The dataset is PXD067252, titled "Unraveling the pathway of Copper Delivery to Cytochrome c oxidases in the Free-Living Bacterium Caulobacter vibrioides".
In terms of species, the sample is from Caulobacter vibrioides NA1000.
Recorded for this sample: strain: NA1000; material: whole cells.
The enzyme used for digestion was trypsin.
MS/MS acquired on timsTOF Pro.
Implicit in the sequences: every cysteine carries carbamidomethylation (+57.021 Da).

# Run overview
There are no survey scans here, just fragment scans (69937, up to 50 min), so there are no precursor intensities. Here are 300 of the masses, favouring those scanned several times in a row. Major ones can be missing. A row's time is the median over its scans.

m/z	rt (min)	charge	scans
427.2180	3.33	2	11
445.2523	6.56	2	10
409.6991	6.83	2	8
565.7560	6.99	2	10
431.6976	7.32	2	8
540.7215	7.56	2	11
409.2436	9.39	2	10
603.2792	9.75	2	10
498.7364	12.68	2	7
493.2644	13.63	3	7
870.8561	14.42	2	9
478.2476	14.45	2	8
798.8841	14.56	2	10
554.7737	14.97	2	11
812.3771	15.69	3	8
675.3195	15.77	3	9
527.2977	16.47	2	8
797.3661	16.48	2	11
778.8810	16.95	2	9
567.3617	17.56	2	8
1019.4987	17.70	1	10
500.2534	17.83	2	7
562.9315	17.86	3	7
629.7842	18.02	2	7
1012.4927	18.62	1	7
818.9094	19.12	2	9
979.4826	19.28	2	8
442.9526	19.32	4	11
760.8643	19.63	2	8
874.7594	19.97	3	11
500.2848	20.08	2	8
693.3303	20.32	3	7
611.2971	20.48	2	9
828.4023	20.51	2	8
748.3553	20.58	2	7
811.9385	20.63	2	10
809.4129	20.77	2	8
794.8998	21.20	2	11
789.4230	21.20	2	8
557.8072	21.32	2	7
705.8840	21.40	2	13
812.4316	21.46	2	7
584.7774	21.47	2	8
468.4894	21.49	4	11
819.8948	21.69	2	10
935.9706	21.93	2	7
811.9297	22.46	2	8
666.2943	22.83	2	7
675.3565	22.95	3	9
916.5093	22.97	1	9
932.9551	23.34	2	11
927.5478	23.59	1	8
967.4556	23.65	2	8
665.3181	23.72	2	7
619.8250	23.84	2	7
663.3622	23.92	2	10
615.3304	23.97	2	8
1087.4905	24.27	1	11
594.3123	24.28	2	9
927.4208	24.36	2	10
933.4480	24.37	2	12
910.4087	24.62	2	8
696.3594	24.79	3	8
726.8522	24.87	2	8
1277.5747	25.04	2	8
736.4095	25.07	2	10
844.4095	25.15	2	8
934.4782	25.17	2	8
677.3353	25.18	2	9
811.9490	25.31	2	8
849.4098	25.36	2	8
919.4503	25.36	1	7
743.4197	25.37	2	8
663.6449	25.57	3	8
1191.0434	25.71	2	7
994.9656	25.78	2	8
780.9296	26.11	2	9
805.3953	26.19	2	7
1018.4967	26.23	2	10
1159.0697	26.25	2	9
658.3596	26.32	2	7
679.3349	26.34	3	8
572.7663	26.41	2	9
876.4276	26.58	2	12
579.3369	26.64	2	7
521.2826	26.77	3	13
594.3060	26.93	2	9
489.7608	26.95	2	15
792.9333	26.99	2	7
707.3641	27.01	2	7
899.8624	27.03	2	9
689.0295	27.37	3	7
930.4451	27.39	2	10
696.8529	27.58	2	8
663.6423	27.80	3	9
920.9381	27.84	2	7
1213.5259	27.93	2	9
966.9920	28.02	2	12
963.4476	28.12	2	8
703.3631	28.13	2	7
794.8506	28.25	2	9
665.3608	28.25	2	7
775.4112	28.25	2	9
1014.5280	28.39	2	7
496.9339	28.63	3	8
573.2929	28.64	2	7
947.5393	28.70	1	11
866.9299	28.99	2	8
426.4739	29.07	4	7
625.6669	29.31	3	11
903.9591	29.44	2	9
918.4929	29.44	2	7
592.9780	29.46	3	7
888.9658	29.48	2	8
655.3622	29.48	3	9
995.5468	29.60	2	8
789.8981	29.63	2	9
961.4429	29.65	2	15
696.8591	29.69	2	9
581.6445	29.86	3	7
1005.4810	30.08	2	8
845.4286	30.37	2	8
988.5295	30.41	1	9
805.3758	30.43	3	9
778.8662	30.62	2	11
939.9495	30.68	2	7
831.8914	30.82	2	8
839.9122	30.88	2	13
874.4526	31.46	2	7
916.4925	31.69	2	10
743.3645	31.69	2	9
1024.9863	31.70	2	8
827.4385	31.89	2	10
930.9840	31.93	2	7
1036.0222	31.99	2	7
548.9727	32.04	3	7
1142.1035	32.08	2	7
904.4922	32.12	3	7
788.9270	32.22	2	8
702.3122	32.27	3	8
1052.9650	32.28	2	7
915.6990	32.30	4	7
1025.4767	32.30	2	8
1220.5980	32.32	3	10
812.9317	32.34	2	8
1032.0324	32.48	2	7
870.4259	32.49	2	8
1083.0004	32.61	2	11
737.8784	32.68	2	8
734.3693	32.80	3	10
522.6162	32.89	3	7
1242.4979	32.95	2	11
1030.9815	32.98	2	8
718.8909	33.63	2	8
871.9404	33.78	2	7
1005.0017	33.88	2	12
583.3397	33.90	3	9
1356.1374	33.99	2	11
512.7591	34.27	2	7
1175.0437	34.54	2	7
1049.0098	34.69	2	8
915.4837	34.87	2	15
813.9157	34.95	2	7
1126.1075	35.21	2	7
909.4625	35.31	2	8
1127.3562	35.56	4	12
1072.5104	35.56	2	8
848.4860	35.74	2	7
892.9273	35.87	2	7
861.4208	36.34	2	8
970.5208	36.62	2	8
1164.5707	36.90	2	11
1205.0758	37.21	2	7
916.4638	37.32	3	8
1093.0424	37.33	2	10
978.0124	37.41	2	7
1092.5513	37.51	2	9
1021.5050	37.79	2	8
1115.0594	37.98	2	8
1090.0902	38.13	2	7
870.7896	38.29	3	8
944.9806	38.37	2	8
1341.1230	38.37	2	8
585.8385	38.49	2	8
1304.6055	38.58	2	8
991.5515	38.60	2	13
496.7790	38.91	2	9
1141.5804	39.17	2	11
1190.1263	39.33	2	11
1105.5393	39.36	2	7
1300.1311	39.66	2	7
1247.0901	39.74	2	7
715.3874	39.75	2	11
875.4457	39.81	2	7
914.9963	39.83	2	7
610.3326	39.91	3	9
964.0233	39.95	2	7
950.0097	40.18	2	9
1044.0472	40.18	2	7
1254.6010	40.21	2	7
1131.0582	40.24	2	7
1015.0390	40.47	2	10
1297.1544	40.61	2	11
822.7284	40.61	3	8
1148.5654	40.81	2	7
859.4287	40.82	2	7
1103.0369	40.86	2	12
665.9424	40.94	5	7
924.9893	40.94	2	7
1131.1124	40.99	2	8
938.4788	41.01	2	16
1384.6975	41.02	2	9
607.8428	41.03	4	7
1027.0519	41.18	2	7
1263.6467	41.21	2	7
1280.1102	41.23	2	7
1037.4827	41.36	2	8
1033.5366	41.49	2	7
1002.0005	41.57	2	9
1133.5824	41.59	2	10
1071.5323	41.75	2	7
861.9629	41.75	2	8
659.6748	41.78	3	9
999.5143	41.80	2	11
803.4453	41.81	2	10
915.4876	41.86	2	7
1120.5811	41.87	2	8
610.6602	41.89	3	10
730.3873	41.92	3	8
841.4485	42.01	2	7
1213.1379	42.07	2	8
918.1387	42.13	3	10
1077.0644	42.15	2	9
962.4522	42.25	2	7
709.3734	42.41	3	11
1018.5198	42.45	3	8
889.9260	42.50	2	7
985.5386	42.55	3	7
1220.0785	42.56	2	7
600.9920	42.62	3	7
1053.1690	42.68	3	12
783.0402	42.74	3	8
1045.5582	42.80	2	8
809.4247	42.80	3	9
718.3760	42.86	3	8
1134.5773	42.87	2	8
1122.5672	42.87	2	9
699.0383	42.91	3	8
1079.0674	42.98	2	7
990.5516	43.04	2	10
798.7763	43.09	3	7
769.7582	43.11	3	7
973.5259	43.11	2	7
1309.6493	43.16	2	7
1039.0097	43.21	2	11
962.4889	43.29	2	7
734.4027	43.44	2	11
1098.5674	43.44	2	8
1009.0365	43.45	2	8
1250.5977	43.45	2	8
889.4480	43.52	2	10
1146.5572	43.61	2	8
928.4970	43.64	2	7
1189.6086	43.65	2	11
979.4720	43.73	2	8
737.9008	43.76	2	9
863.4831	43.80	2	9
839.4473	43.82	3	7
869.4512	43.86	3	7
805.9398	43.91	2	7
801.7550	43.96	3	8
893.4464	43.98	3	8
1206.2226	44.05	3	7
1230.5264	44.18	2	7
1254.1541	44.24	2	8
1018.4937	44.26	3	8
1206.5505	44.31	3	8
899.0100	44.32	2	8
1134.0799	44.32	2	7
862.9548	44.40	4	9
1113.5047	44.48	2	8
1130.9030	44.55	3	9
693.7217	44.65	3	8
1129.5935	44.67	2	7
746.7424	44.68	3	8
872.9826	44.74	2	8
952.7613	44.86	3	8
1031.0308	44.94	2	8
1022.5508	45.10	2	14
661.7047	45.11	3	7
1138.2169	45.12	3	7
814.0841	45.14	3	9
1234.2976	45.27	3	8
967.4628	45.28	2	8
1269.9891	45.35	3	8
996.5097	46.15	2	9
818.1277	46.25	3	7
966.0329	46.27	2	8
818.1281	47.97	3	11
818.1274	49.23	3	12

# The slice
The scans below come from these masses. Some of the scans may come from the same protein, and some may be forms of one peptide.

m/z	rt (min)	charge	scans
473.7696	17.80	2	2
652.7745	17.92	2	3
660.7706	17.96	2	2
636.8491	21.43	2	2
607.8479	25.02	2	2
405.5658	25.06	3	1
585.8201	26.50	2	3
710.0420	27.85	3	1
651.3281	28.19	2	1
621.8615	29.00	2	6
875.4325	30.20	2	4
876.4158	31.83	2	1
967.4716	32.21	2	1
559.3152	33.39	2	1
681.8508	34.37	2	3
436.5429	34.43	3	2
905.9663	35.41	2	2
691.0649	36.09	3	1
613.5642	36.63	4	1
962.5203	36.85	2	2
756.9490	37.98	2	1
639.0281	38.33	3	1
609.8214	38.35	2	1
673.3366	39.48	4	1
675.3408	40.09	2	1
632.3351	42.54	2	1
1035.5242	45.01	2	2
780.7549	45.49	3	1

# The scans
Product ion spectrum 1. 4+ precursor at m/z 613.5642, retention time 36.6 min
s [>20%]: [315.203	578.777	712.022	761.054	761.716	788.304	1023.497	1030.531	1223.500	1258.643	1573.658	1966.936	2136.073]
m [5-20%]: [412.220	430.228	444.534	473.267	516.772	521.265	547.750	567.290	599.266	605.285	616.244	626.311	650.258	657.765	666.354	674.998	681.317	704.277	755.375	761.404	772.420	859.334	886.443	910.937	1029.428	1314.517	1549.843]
Call: AVFLDRDGVLNIDHGYVHDPAK
Match probability: 90%
From: D,D-heptose 1,7-bisphosphate phosphatase (CCNA_03731, A0A0H3CCB7)
Assigned peaks: y3 = 315.203, y4-H2O = 412.220, y4 = 430.228, y5 = 567.290, y11++ = 626.311, y6 = 666.354, y19+++ = 712.022, y20+++ = 761.054, y8 = 886.443, y9 = 1023.497

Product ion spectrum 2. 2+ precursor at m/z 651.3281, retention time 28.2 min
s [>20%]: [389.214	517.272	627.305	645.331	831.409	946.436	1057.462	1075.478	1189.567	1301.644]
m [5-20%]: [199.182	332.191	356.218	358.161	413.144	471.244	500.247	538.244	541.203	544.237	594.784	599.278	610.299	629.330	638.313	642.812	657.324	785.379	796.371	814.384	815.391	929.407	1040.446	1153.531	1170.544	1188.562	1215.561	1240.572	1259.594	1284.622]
Call: no reliable match

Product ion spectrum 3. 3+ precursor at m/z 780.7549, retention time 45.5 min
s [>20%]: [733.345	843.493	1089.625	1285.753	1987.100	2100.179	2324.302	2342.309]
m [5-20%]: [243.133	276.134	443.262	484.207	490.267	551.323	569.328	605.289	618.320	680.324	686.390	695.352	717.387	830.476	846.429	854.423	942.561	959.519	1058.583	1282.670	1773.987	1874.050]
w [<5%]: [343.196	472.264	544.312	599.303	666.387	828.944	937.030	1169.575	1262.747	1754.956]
Call: IFTGAPVPAEADLVIIQEEATR
Match probability: 90%
From: Molybdopterin molybdenumtransferase (CCNA_03315, A0A0H3CCZ0)
Assigned peaks: b5-H2O = 472.264, b5 = 490.267, y5 = 605.289, b7 = 686.390, y6 = 733.345, y7 = 846.429, y8 = 959.519, y9 = 1058.583, b12 = 1169.575, b13 = 1282.670
Probable co-eluting peptide: ELLNVVDRPILSYIVEEGRK, 3+, precursor 781.44. Ions: b2 = 243.133, b5 = 569.328, y5 = 618.320, y6 = 717.387, y7 = 830.476, b11 = 1262.747, y15 = 1773.987, y17 = 1987.100, y18 = 2100.179

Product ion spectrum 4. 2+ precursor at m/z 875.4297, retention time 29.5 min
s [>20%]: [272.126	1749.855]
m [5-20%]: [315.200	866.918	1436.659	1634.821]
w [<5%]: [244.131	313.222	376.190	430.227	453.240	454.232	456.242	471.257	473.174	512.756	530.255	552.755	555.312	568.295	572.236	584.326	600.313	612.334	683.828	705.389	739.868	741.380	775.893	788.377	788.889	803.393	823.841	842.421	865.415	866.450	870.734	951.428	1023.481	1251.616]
Relative to scan 1, the neutral mass is about 701.38 Da lighter. Recurring here: that scan's y3, y4 and y9.
Call: DGVLNIDHGYVHDPAK
Match probability: 90%
From: D,D-heptose 1,7-bisphosphate phosphatase (CCNA_03731, A0A0H3CCB7)
Assigned peaks: a3 = 244.131, b3 = 272.126, y3 = 315.200, y4 = 430.227, internal LNID = 456.242, internal DHGY = 473.174, b6 = 612.334, y13++ = 739.868, precursor-NH3++ = 866.918, y9 = 1023.481, y11 = 1251.616, y15 = 1634.821, precursor = 1749.855

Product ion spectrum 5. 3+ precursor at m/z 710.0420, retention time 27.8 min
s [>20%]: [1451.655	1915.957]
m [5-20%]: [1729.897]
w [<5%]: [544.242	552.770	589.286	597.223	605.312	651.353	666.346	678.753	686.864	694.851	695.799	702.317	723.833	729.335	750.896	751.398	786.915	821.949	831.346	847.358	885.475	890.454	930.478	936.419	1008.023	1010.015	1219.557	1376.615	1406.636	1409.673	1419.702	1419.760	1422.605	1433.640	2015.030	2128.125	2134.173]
Call: IVGESAAGAAYPRPVASGEAVR
Match probability: 90%
From: Molybdopterin molybdenumtransferase (CCNA_03315, A0A0H3CCZ0)
Assigned peaks: y12++ = 651.353, y13++ = 686.864, y15++ = 750.896, y15++ isotope = 751.398, y17++ = 821.949, y9 = 885.475, y21++ = 1008.023, y18 = 1729.897, y20 = 1915.957, y21 = 2015.030, precursor = 2128.125

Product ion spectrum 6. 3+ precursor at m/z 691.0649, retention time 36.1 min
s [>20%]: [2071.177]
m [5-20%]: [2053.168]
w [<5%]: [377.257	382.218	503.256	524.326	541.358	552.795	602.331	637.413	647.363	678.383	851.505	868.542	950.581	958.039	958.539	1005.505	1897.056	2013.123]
Call: RPGAPPAATGEVVDVLPLRR
Match probability: 90%
From: Molybdopterin molybdenumtransferase (CCNA_03315, A0A0H3CCZ0)
Assigned peaks: y6++ = 377.257, b4 = 382.218, b11++ = 503.256, y4-NH3 = 524.326, y4 = 541.358, b12++ = 552.795, b13++ = 602.331, y5-NH3 = 637.413, b7 = 647.363, y7-NH3 = 851.505, y7 = 868.542, y8-NH3 = 950.581, y19++ = 958.039, y19++ isotope = 958.539, b11 = 1005.505, b19 = 1897.056, precursor = 2071.177

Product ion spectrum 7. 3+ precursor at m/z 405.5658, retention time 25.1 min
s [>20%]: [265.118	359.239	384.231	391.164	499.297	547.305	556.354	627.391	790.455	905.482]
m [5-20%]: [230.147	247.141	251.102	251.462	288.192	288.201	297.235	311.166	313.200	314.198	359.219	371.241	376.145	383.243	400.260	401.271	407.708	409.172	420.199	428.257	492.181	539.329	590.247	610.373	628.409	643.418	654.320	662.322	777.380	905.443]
Call: LVPDYAGVRPK
Match probability: 98%
From: Aminobutyraldehyde dehydrogenase (CCNA_03278, A0A0H3CB81)
Assigned peaks: y6++ = 314.198, y3-NH3 = 383.243, internal AGVR = 384.231, y3 = 400.260, y5-NH3 = 539.329, y5 = 556.354, y6 = 627.391, y7 = 790.455, y8 = 905.482

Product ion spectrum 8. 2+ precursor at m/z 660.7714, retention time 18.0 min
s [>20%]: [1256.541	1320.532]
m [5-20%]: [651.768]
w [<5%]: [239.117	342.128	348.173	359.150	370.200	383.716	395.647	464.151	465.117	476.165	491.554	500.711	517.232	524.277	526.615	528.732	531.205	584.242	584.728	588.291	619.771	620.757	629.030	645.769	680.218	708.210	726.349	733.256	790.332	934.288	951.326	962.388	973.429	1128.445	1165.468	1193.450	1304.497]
Call: KDDGDSDAM(ox)LTH
Match probability: 90%
From: Lon protease (lon, B8GX12)
Assigned peaks: y2-H2O = 239.117, b3-NH3 = 342.128, b3 = 359.150, y3 = 370.200, b9++ = 476.165, y4 = 517.232, y5-CH4SO = 524.277, b5 = 531.205, y5 = 588.291, precursor-H2O++ = 651.768, b7 = 733.256, y7 = 790.332, b9-NH3 = 934.288, b9 = 951.326, y9 = 962.388, b11 = 1165.468, precursor = 1320.532

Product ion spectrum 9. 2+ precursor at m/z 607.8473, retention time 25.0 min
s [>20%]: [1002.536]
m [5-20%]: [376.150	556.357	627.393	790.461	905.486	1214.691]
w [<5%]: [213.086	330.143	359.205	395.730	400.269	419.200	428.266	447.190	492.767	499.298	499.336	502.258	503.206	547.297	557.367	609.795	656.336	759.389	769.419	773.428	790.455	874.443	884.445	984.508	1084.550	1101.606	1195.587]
Same neutral mass as scan 7, at another charge and at about the same time. Recurring here: scan 7's y3, y5, y6, y7 and y8.
Call: LVPDYAGVRPK
Match probability: 99%
From: Aminobutyraldehyde dehydrogenase (CCNA_03278, A0A0H3CB81)
Assigned peaks: internal PD = 213.086, internal PDY = 376.150, y7++ = 395.730, y3 = 400.269, internal PDYA = 447.190, y9-H2O++ = 492.767, y4 = 499.336, y5 = 556.357, y6 = 627.393, y7-NH3 = 773.428, y7 = 790.455, y8 = 905.486, y9 = 1002.536, y10 = 1101.606, precursor = 1214.691

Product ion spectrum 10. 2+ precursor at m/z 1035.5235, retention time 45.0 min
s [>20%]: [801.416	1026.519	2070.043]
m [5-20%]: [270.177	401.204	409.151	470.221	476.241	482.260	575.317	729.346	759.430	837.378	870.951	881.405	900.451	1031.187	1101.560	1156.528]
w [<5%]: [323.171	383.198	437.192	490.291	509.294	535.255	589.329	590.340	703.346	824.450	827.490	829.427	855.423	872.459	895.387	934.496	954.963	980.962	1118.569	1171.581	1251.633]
Call: GLETVNDGLAADIPEEWLK
Match probability: 90%
From: VWA domain-containing protein (CCNA_02155, A0A0H3C952)
Assigned peaks: b4-H2O = 383.198, b4 = 401.204, b5-H2O = 482.260, y4 = 575.317, b7 = 729.346, y6 = 801.416, precursor-H2O++ = 1026.519, b12 = 1156.528, y10 = 1171.581, b13-H2O = 1251.633, precursor = 2070.043

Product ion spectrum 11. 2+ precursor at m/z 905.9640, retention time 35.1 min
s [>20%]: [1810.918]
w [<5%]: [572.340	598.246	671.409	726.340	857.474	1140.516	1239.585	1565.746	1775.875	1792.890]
Call: PQENEKDLADVPQTVK
Match probability: 90%
From: Lon protease (lon, B8GX12)
Assigned peaks: y5 = 572.340, b5 = 598.246, y6 = 671.409, b6 = 726.340, y8 = 857.474, b10 = 1140.516, b11 = 1239.585, b14 = 1565.746, precursor = 1810.918

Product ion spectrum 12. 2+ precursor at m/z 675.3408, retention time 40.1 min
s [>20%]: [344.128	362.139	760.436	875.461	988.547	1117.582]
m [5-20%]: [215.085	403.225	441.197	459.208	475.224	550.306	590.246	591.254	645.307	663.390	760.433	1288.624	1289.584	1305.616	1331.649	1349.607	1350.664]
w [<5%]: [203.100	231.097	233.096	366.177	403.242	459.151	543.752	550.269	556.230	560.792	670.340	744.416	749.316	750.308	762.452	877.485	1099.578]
Call: MTELDPLFVER
Match probability: 99%
From: Chromosome segregation and condensation protein B scpB (scpB, A0A0H3C850)
Assigned peaks: b2-H2O = 215.085, internal TE = 231.097, b2 = 233.096, b3-H2O = 344.128, b3 = 362.139, y3 = 403.225, internal TELD = 459.208, b4 = 475.224, y4 = 550.306, b5 = 590.246, y5 = 663.390, y6 = 760.436, y7 = 875.461, y8 = 988.547, y9-H2O = 1099.578, y9 = 1117.582

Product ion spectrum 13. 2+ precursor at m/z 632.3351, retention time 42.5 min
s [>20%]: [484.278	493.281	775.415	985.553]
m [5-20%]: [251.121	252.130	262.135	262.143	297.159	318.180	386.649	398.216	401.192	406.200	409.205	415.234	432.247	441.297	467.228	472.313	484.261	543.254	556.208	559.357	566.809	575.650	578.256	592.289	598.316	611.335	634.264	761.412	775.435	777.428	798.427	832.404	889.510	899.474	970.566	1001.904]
Call: MFPLTIEGLDK
Match probability: 99%
From: VWA domain-containing protein (CCNA_02155, A0A0H3C952)
Assigned peaks: a2 = 251.121, y2 = 262.143, y4 = 432.247, y9-H2O++ = 484.278, y9++ = 493.281, y10++ = 566.809, internal PLTIEG = 611.335, y7 = 775.415, y9 = 985.553

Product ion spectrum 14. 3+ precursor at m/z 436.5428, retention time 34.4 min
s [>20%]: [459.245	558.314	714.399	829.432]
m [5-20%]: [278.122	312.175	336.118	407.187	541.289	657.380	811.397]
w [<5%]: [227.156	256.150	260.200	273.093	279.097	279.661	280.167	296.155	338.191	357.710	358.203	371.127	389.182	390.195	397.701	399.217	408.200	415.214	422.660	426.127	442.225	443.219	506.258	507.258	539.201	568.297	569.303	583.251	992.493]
Call: no confident match

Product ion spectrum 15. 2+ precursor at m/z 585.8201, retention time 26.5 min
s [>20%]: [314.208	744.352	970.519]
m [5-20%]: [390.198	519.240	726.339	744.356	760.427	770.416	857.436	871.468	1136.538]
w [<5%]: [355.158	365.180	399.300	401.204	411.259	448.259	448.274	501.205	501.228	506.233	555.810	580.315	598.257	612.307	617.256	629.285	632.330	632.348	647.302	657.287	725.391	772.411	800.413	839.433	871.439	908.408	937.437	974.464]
Call: TVLIPQENEK
Match probability: 99%
From: Lon protease (lon, B8GX12)
Assigned peaks: b3 = 314.208, internal PQE = 355.158, y3 = 390.198, y4-H2O = 501.228, y4 = 519.240, y5-H2O = 629.285, y5 = 647.302, y6-H2O = 726.339, y6 = 744.352, y7-H2O = 839.433, y7 = 857.436, y8 = 970.519

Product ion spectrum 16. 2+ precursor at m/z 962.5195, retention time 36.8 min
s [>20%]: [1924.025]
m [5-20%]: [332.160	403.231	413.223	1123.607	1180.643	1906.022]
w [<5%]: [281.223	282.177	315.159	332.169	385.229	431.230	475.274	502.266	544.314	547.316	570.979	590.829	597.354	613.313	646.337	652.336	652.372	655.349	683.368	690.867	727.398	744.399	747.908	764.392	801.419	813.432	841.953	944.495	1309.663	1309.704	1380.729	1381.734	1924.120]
Call: LMSVLAEGPLTQHTAVTR
Match probability: 90%
From: MarR-family transcriptional regulator (CCNA_02270, A0A0H3C9E7)
Assigned peaks: b3 = 332.160, b4-H2O = 413.223, b4 = 431.230, b5 = 544.314, y5 = 547.316, y11++ = 590.829, b6-H2O = 597.354, y12-H2O++ = 646.337, y12++ = 655.349, y13++ = 690.867, b7 = 744.399, b8 = 801.419, y10 = 1123.607, y11 = 1180.643, y12 = 1309.704, y13 = 1380.729, y13 isotope = 1381.734, precursor = 1924.025

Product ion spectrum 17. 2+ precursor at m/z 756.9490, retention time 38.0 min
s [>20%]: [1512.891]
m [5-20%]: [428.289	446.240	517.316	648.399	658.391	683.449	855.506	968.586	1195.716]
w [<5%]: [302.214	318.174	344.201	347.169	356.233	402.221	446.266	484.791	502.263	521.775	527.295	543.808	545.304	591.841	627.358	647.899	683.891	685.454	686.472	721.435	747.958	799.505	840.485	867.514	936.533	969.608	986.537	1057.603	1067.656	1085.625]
Call: AFVGAVLGDRVPALK
Match probability: 99%
From: D,D-heptose 1,7-bisphosphate phosphatase (CCNA_03731, A0A0H3CCB7)
Assigned peaks: y4 = 428.289, b5 = 446.240, y9++ = 484.791, a6 = 517.316, b6-H2O = 527.295, b6 = 545.304, b12++ = 591.841, b13++ = 627.358, y13++ = 647.899, y13++ isotope = 648.399, b7 = 658.391, y6 = 683.449, b14++ = 683.891, y14++ = 721.435, precursor-H2O++ = 747.958, y8 = 855.506, y9 = 968.586, b10 = 986.537, y10 = 1067.656, b11 = 1085.625, y12 = 1195.716, precursor = 1512.891

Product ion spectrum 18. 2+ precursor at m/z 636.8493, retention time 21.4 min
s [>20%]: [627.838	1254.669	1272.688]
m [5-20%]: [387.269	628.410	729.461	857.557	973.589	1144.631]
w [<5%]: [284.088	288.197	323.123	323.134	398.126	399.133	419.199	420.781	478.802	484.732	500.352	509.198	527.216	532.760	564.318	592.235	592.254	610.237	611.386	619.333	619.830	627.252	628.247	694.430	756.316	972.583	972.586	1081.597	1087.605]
Call: QGDDKTQIVIR
Match probability: 99%
From: YjgP/YjgQ family membrane permease (CCNA_01761, A0A0H3C7C4)
Assigned peaks: b3-NH3 = 284.088, y2 = 288.197, y3 = 387.269, b4-H2O = 398.126, b9-NH3++ = 484.732, y4 = 500.352, b5-NH3 = 527.216, y5-NH3 = 611.386, precursor-H2O++ = 627.838, b6-NH3 = 628.247, y5 = 628.410, y6 = 729.461, b7-NH3 = 756.316, y7 = 857.557, y8 = 972.583, y9 = 1087.605, y10 = 1144.631, precursor = 1272.688

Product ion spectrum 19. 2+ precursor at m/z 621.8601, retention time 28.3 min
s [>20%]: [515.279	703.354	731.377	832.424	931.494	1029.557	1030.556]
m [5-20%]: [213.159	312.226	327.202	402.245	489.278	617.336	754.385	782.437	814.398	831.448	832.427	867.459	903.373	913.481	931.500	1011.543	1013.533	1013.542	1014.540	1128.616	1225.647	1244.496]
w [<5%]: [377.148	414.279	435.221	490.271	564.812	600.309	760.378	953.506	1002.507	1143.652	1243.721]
Call: VLVVTNQSGIGR
Match probability: 99%
From: D,D-heptose 1,7-bisphosphate phosphatase (CCNA_03731, A0A0H3CCB7)
Assigned peaks: b2 = 213.159, b3 = 312.226, y4 = 402.245, y5 = 489.278, y6-NH3 = 600.309, y6 = 617.336, y7 = 731.377, y8 = 832.427, y9-H2O = 913.481, y9 = 931.494, y10-NH3 = 1013.533, y10 = 1030.556, y11 = 1143.652

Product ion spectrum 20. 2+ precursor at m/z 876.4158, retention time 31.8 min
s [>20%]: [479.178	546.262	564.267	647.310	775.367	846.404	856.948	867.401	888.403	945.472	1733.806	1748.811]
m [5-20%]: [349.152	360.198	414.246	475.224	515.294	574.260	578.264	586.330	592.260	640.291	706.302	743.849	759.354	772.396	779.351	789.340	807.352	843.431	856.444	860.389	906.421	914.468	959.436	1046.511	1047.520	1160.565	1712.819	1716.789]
Call: unidentified
Seems to contain ions of: FEAMVEQAAGEATPAAR, 2+, precursor 874.92. Ions: y4 = 414.246, y5 = 515.294, b5 = 578.264, y6 = 586.330, y8 = 772.396, y9 = 843.431, y10 = 914.468

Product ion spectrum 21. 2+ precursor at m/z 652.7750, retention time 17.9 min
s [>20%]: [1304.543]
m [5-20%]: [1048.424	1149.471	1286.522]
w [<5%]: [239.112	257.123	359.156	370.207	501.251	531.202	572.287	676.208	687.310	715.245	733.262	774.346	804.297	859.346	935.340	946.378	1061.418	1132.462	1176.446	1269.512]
Against scan 8, the neutral mass is about 15.99 Da lighter. Recurring here: that scan's b3, b5, b7 and y3. Shifted by that mass: that scan's b9 to 935.340, b11 to 1149.471, y4 to 501.251, y5 to 572.287, y7 to 774.346.
Call: KDDGDSDAMLTH
Match probability: 99%
From: Lon protease (lon, B8GX12)
Assigned peaks: y2-H2O = 239.112, y2 = 257.123, b3 = 359.156, y3 = 370.207, y4 = 501.251, b5 = 531.202, y5 = 572.287, y6 = 687.310, b7-H2O = 715.245, b7 = 733.262, y7 = 774.346, b8 = 804.297, b9 = 935.340, y9 = 946.378, b10 = 1048.424, y10 = 1061.418, b11-NH3 = 1132.462, b11 = 1149.471, y11 = 1176.446, precursor = 1304.543

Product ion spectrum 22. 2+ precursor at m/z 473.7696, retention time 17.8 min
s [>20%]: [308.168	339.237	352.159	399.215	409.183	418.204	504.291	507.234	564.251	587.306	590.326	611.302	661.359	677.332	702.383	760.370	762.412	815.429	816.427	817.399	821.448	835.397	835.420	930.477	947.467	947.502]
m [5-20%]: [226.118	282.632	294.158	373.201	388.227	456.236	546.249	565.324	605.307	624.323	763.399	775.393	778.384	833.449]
Call: LATASAAVSR
Match probability: 90%
From: MarR-family transcriptional regulator (CCNA_02270, A0A0H3C9E7)
Assigned peaks: y8-NH3++ = 373.201, y6 = 590.326, y7 = 661.359, y8 = 762.412, y9-H2O = 815.429, y9-NH3 = 816.427, y9 = 833.449

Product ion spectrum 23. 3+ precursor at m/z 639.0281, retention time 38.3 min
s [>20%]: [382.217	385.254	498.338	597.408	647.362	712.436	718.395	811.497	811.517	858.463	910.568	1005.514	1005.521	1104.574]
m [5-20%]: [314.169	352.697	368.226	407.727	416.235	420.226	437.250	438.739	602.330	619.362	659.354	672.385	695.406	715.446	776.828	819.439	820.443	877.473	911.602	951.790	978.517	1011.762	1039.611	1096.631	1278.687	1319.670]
Compared with scan 6, the neutral mass is about 156.11 Da lighter. Recurring here: scan 6's b4, b7, b11 and b13++. Moved by the same mass: that scan's y4 to 385.254 (y3 here), y7 to 712.436 (y6 here).
Call: RPGAPPAATGEVVDVLPLR
Match probability: 99%
From: Molybdopterin molybdenumtransferase (CCNA_03315, A0A0H3CCZ0)
Assigned peaks: internal VVD = 314.169, y3-NH3 = 368.226, b4 = 382.217, y3 = 385.254, internal PGAPP = 420.226, b10++ = 438.739, y4 = 498.338, y5 = 597.408, b13++ = 602.330, a7 = 619.362, b7 = 647.362, y6-NH3 = 695.406, y6 = 712.436, b8 = 718.395, y7 = 811.497, b9 = 819.439, b10-H2O = 858.463, y8 = 910.568, b11 = 1005.514, y9 = 1039.611, y10 = 1096.631, b12 = 1104.574

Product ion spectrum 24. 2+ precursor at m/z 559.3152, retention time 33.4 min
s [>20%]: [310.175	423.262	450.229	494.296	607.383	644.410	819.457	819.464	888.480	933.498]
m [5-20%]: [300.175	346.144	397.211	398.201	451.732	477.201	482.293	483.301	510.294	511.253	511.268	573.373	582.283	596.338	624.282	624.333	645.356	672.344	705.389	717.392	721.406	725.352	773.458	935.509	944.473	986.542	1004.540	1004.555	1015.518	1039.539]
Call: LANPDLALYK
Match probability: 99%
From: Zinc ribbon domain protein (CCNA_02211, A0A0H3CA43)
Assigned peaks: y2 = 310.175, y3 = 423.262, y4 = 494.296, internal PDLAL = 510.294, b5 = 511.253, a6 = 596.338, y5 = 607.383, b6 = 624.333, y6-NH3 = 705.389, y7 = 819.464, y8 = 933.498, y9-H2O = 986.542, y9 = 1004.540

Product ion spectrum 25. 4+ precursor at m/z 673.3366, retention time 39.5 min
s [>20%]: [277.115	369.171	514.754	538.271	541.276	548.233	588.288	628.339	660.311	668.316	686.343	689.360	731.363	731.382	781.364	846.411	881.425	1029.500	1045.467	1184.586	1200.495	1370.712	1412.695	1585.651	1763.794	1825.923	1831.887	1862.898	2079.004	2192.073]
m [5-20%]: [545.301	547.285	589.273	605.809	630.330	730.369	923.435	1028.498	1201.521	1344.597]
Call: DGVLNIDHGYVHDPAKLDWIEGAR
Match probability: 90%
From: D,D-heptose 1,7-bisphosphate phosphatase (CCNA_03731, A0A0H3CCB7)
Assigned peaks: y5 = 545.301, y11++ = 628.339, y19+++ = 731.363, y6 = 731.382, y7 = 846.411, y12 = 1370.712, y18 = 2079.004, y19 = 2192.073

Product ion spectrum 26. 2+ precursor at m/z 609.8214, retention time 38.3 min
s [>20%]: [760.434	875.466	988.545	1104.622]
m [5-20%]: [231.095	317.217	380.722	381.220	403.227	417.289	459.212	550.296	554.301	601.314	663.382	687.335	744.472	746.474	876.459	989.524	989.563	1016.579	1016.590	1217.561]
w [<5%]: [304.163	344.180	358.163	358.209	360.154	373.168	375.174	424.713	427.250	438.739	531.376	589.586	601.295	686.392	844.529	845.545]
Against scan 12, this peptide measures about 131.04 Da lighter. The peaks in common include scan 12's y3, y4, y5, y6, y7 and y8. Shifted by that mass: that scan's b3 to 231.095 (b2 here), b4 to 344.180 (b3 here), b5 to 459.212 (b4 here).
Call: TELDPLFVER
Match probability: 99%
From: Chromosome segregation and condensation protein B scpB (scpB, A0A0H3C850)
Assigned peaks: b2 = 231.095, y2 = 304.163, b3 = 344.180, internal ELD = 358.163, y6++ = 380.722, y3 = 403.227, b4 = 459.212, y4 = 550.296, precursor-NH3++ = 601.314, y5 = 663.382, y6 = 760.434, y7 = 875.466, y8 = 988.545

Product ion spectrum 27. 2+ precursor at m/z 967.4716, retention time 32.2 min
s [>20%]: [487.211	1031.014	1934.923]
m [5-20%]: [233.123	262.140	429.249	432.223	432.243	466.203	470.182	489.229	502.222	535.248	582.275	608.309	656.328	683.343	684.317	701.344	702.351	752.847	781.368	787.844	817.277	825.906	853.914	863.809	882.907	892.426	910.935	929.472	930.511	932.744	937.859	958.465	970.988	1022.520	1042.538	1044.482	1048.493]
Call: IDGSNLTGQGVNTNMGLDK
Match probability: 90%
From: TonB-dependent receptor (CCNA_01869, A0A0H3C7M0)
Assigned peaks: y2 = 262.140, y4 = 432.243, b5-NH3 = 470.182, b5 = 487.211, b7-H2O = 683.343, b7-NH3 = 684.317, b7 = 701.344, y8 = 892.426, y18++ = 910.935, precursor-H2O++ = 958.465, y10 = 1048.493

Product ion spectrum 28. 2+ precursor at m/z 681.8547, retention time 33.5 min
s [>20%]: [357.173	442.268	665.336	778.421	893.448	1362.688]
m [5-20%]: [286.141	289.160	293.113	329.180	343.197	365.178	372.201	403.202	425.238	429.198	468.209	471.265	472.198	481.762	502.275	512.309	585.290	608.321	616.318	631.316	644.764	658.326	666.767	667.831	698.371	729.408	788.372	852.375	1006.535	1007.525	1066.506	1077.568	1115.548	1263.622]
Call: VGEAIDIYVNNR
Match probability: 99%
From: Flagellar motor switch protein FliN (fliN, Q03593)
Assigned peaks: b3 = 286.141, y2 = 289.160, a4 = 329.180, b4 = 357.173, y3 = 403.202, internal EAID = 429.198, y4 = 502.275, b6 = 585.290, y5 = 665.336, b7 = 698.371, y6 = 778.421, y7 = 893.448, y8 = 1006.535, y9 = 1077.568, y11 = 1263.622

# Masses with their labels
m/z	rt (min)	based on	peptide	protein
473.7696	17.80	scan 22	LATASAAVSR	MarR-family transcriptional regulator (A0A0H3C9E7)
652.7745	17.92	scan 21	KDDGDSDAMLTH	lon
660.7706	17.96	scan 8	KDDGDSDAM(ox)LTH	lon
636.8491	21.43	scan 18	QGDDKTQIVIR	YjgP/YjgQ family membrane permease (A0A0H3C7C4)
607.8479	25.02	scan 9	LVPDYAGVRPK	Aminobutyraldehyde dehydrogenase (A0A0H3CB81)
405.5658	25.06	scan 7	LVPDYAGVRPK	Aminobutyraldehyde dehydrogenase (A0A0H3CB81)
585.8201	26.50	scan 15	TVLIPQENEK	lon
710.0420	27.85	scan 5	IVGESAAGAAYPRPVASGEAVR	Molybdopterin molybdenumtransferase (A0A0H3CCZ0)
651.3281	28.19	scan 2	not assigned	-
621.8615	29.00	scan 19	VLVVTNQSGIGR	D,D-heptose 1,7-bisphosphate phosphatase (A0A0H3CCB7)
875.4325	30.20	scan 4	DGVLNIDHGYVHDPAK	D,D-heptose 1,7-bisphosphate phosphatase (A0A0H3CCB7)
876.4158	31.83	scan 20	not assigned	-
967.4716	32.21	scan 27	IDGSNLTGQGVNTNMGLDK	TonB-dependent receptor (A0A0H3C7M0)
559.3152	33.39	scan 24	LANPDLALYK	Zinc ribbon domain protein (A0A0H3CA43)
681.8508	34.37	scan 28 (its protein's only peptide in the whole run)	VGEAIDIYVNNR	fliN (rests on one peptide)
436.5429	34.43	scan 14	not assigned	-
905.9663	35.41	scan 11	PQENEKDLADVPQTVK	lon
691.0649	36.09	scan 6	RPGAPPAATGEVVDVLPLRR	Molybdopterin molybdenumtransferase (A0A0H3CCZ0)
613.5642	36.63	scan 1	AVFLDRDGVLNIDHGYVHDPAK	D,D-heptose 1,7-bisphosphate phosphatase (A0A0H3CCB7)
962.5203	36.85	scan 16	LMSVLAEGPLTQHTAVTR	MarR-family transcriptional regulator (A0A0H3C9E7)
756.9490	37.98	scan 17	AFVGAVLGDRVPALK	D,D-heptose 1,7-bisphosphate phosphatase (A0A0H3CCB7)
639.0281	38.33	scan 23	RPGAPPAATGEVVDVLPLR	Molybdopterin molybdenumtransferase (A0A0H3CCZ0)
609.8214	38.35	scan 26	TELDPLFVER	scpB
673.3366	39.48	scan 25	DGVLNIDHGYVHDPAKLDWIEGAR	D,D-heptose 1,7-bisphosphate phosphatase (A0A0H3CCB7)
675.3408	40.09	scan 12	MTELDPLFVER	scpB
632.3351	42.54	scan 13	MFPLTIEGLDK	VWA domain-containing protein (A0A0H3C952)
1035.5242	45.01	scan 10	GLETVNDGLAADIPEEWLK	VWA domain-containing protein (A0A0H3C952)
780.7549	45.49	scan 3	IFTGAPVPAEADLVIIQEEATR	Molybdopterin molybdenumtransferase (A0A0H3CCZ0)

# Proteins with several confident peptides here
- Scans 1, 4, 17, 19 and 25: 5 peptides of D,D-heptose 1,7-bisphosphate phosphatase (CCNA_03731, A0A0H3CCB7). These scans cover residues 12-41, 54-65 and 167-181 of its 181 residues.
- Scans 3, 5, 6 and 23: 4 peptides of Molybdopterin molybdenumtransferase (CCNA_03315, A0A0H3CCZ0). These scans cover residues 79-122 and 388-407 of its 408 residues.
- Scans 8, 11, 15 and 21: 3 peptides of Lon protease (lon, B8GX12). These scans cover residues 728-747 and 788-799 of its 799 residues.
- Scans 10 and 13: 2 peptides of VWA domain-containing protein (CCNA_02155, A0A0H3C952). These scans cover residues 68-86 and 374-384 of its 392 residues.
- Scans 12 and 26: 2 peptides of Chromosome segregation and condensation protein B scpB (scpB, A0A0H3C850). These scans cover residues 1-11 of its 221 residues.
- Scans 16 and 22: 2 peptides of MarR-family transcriptional regulator (CCNA_02270, A0A0H3C9E7). These scans cover residues 30-39 and 58-75 of its 169 residues.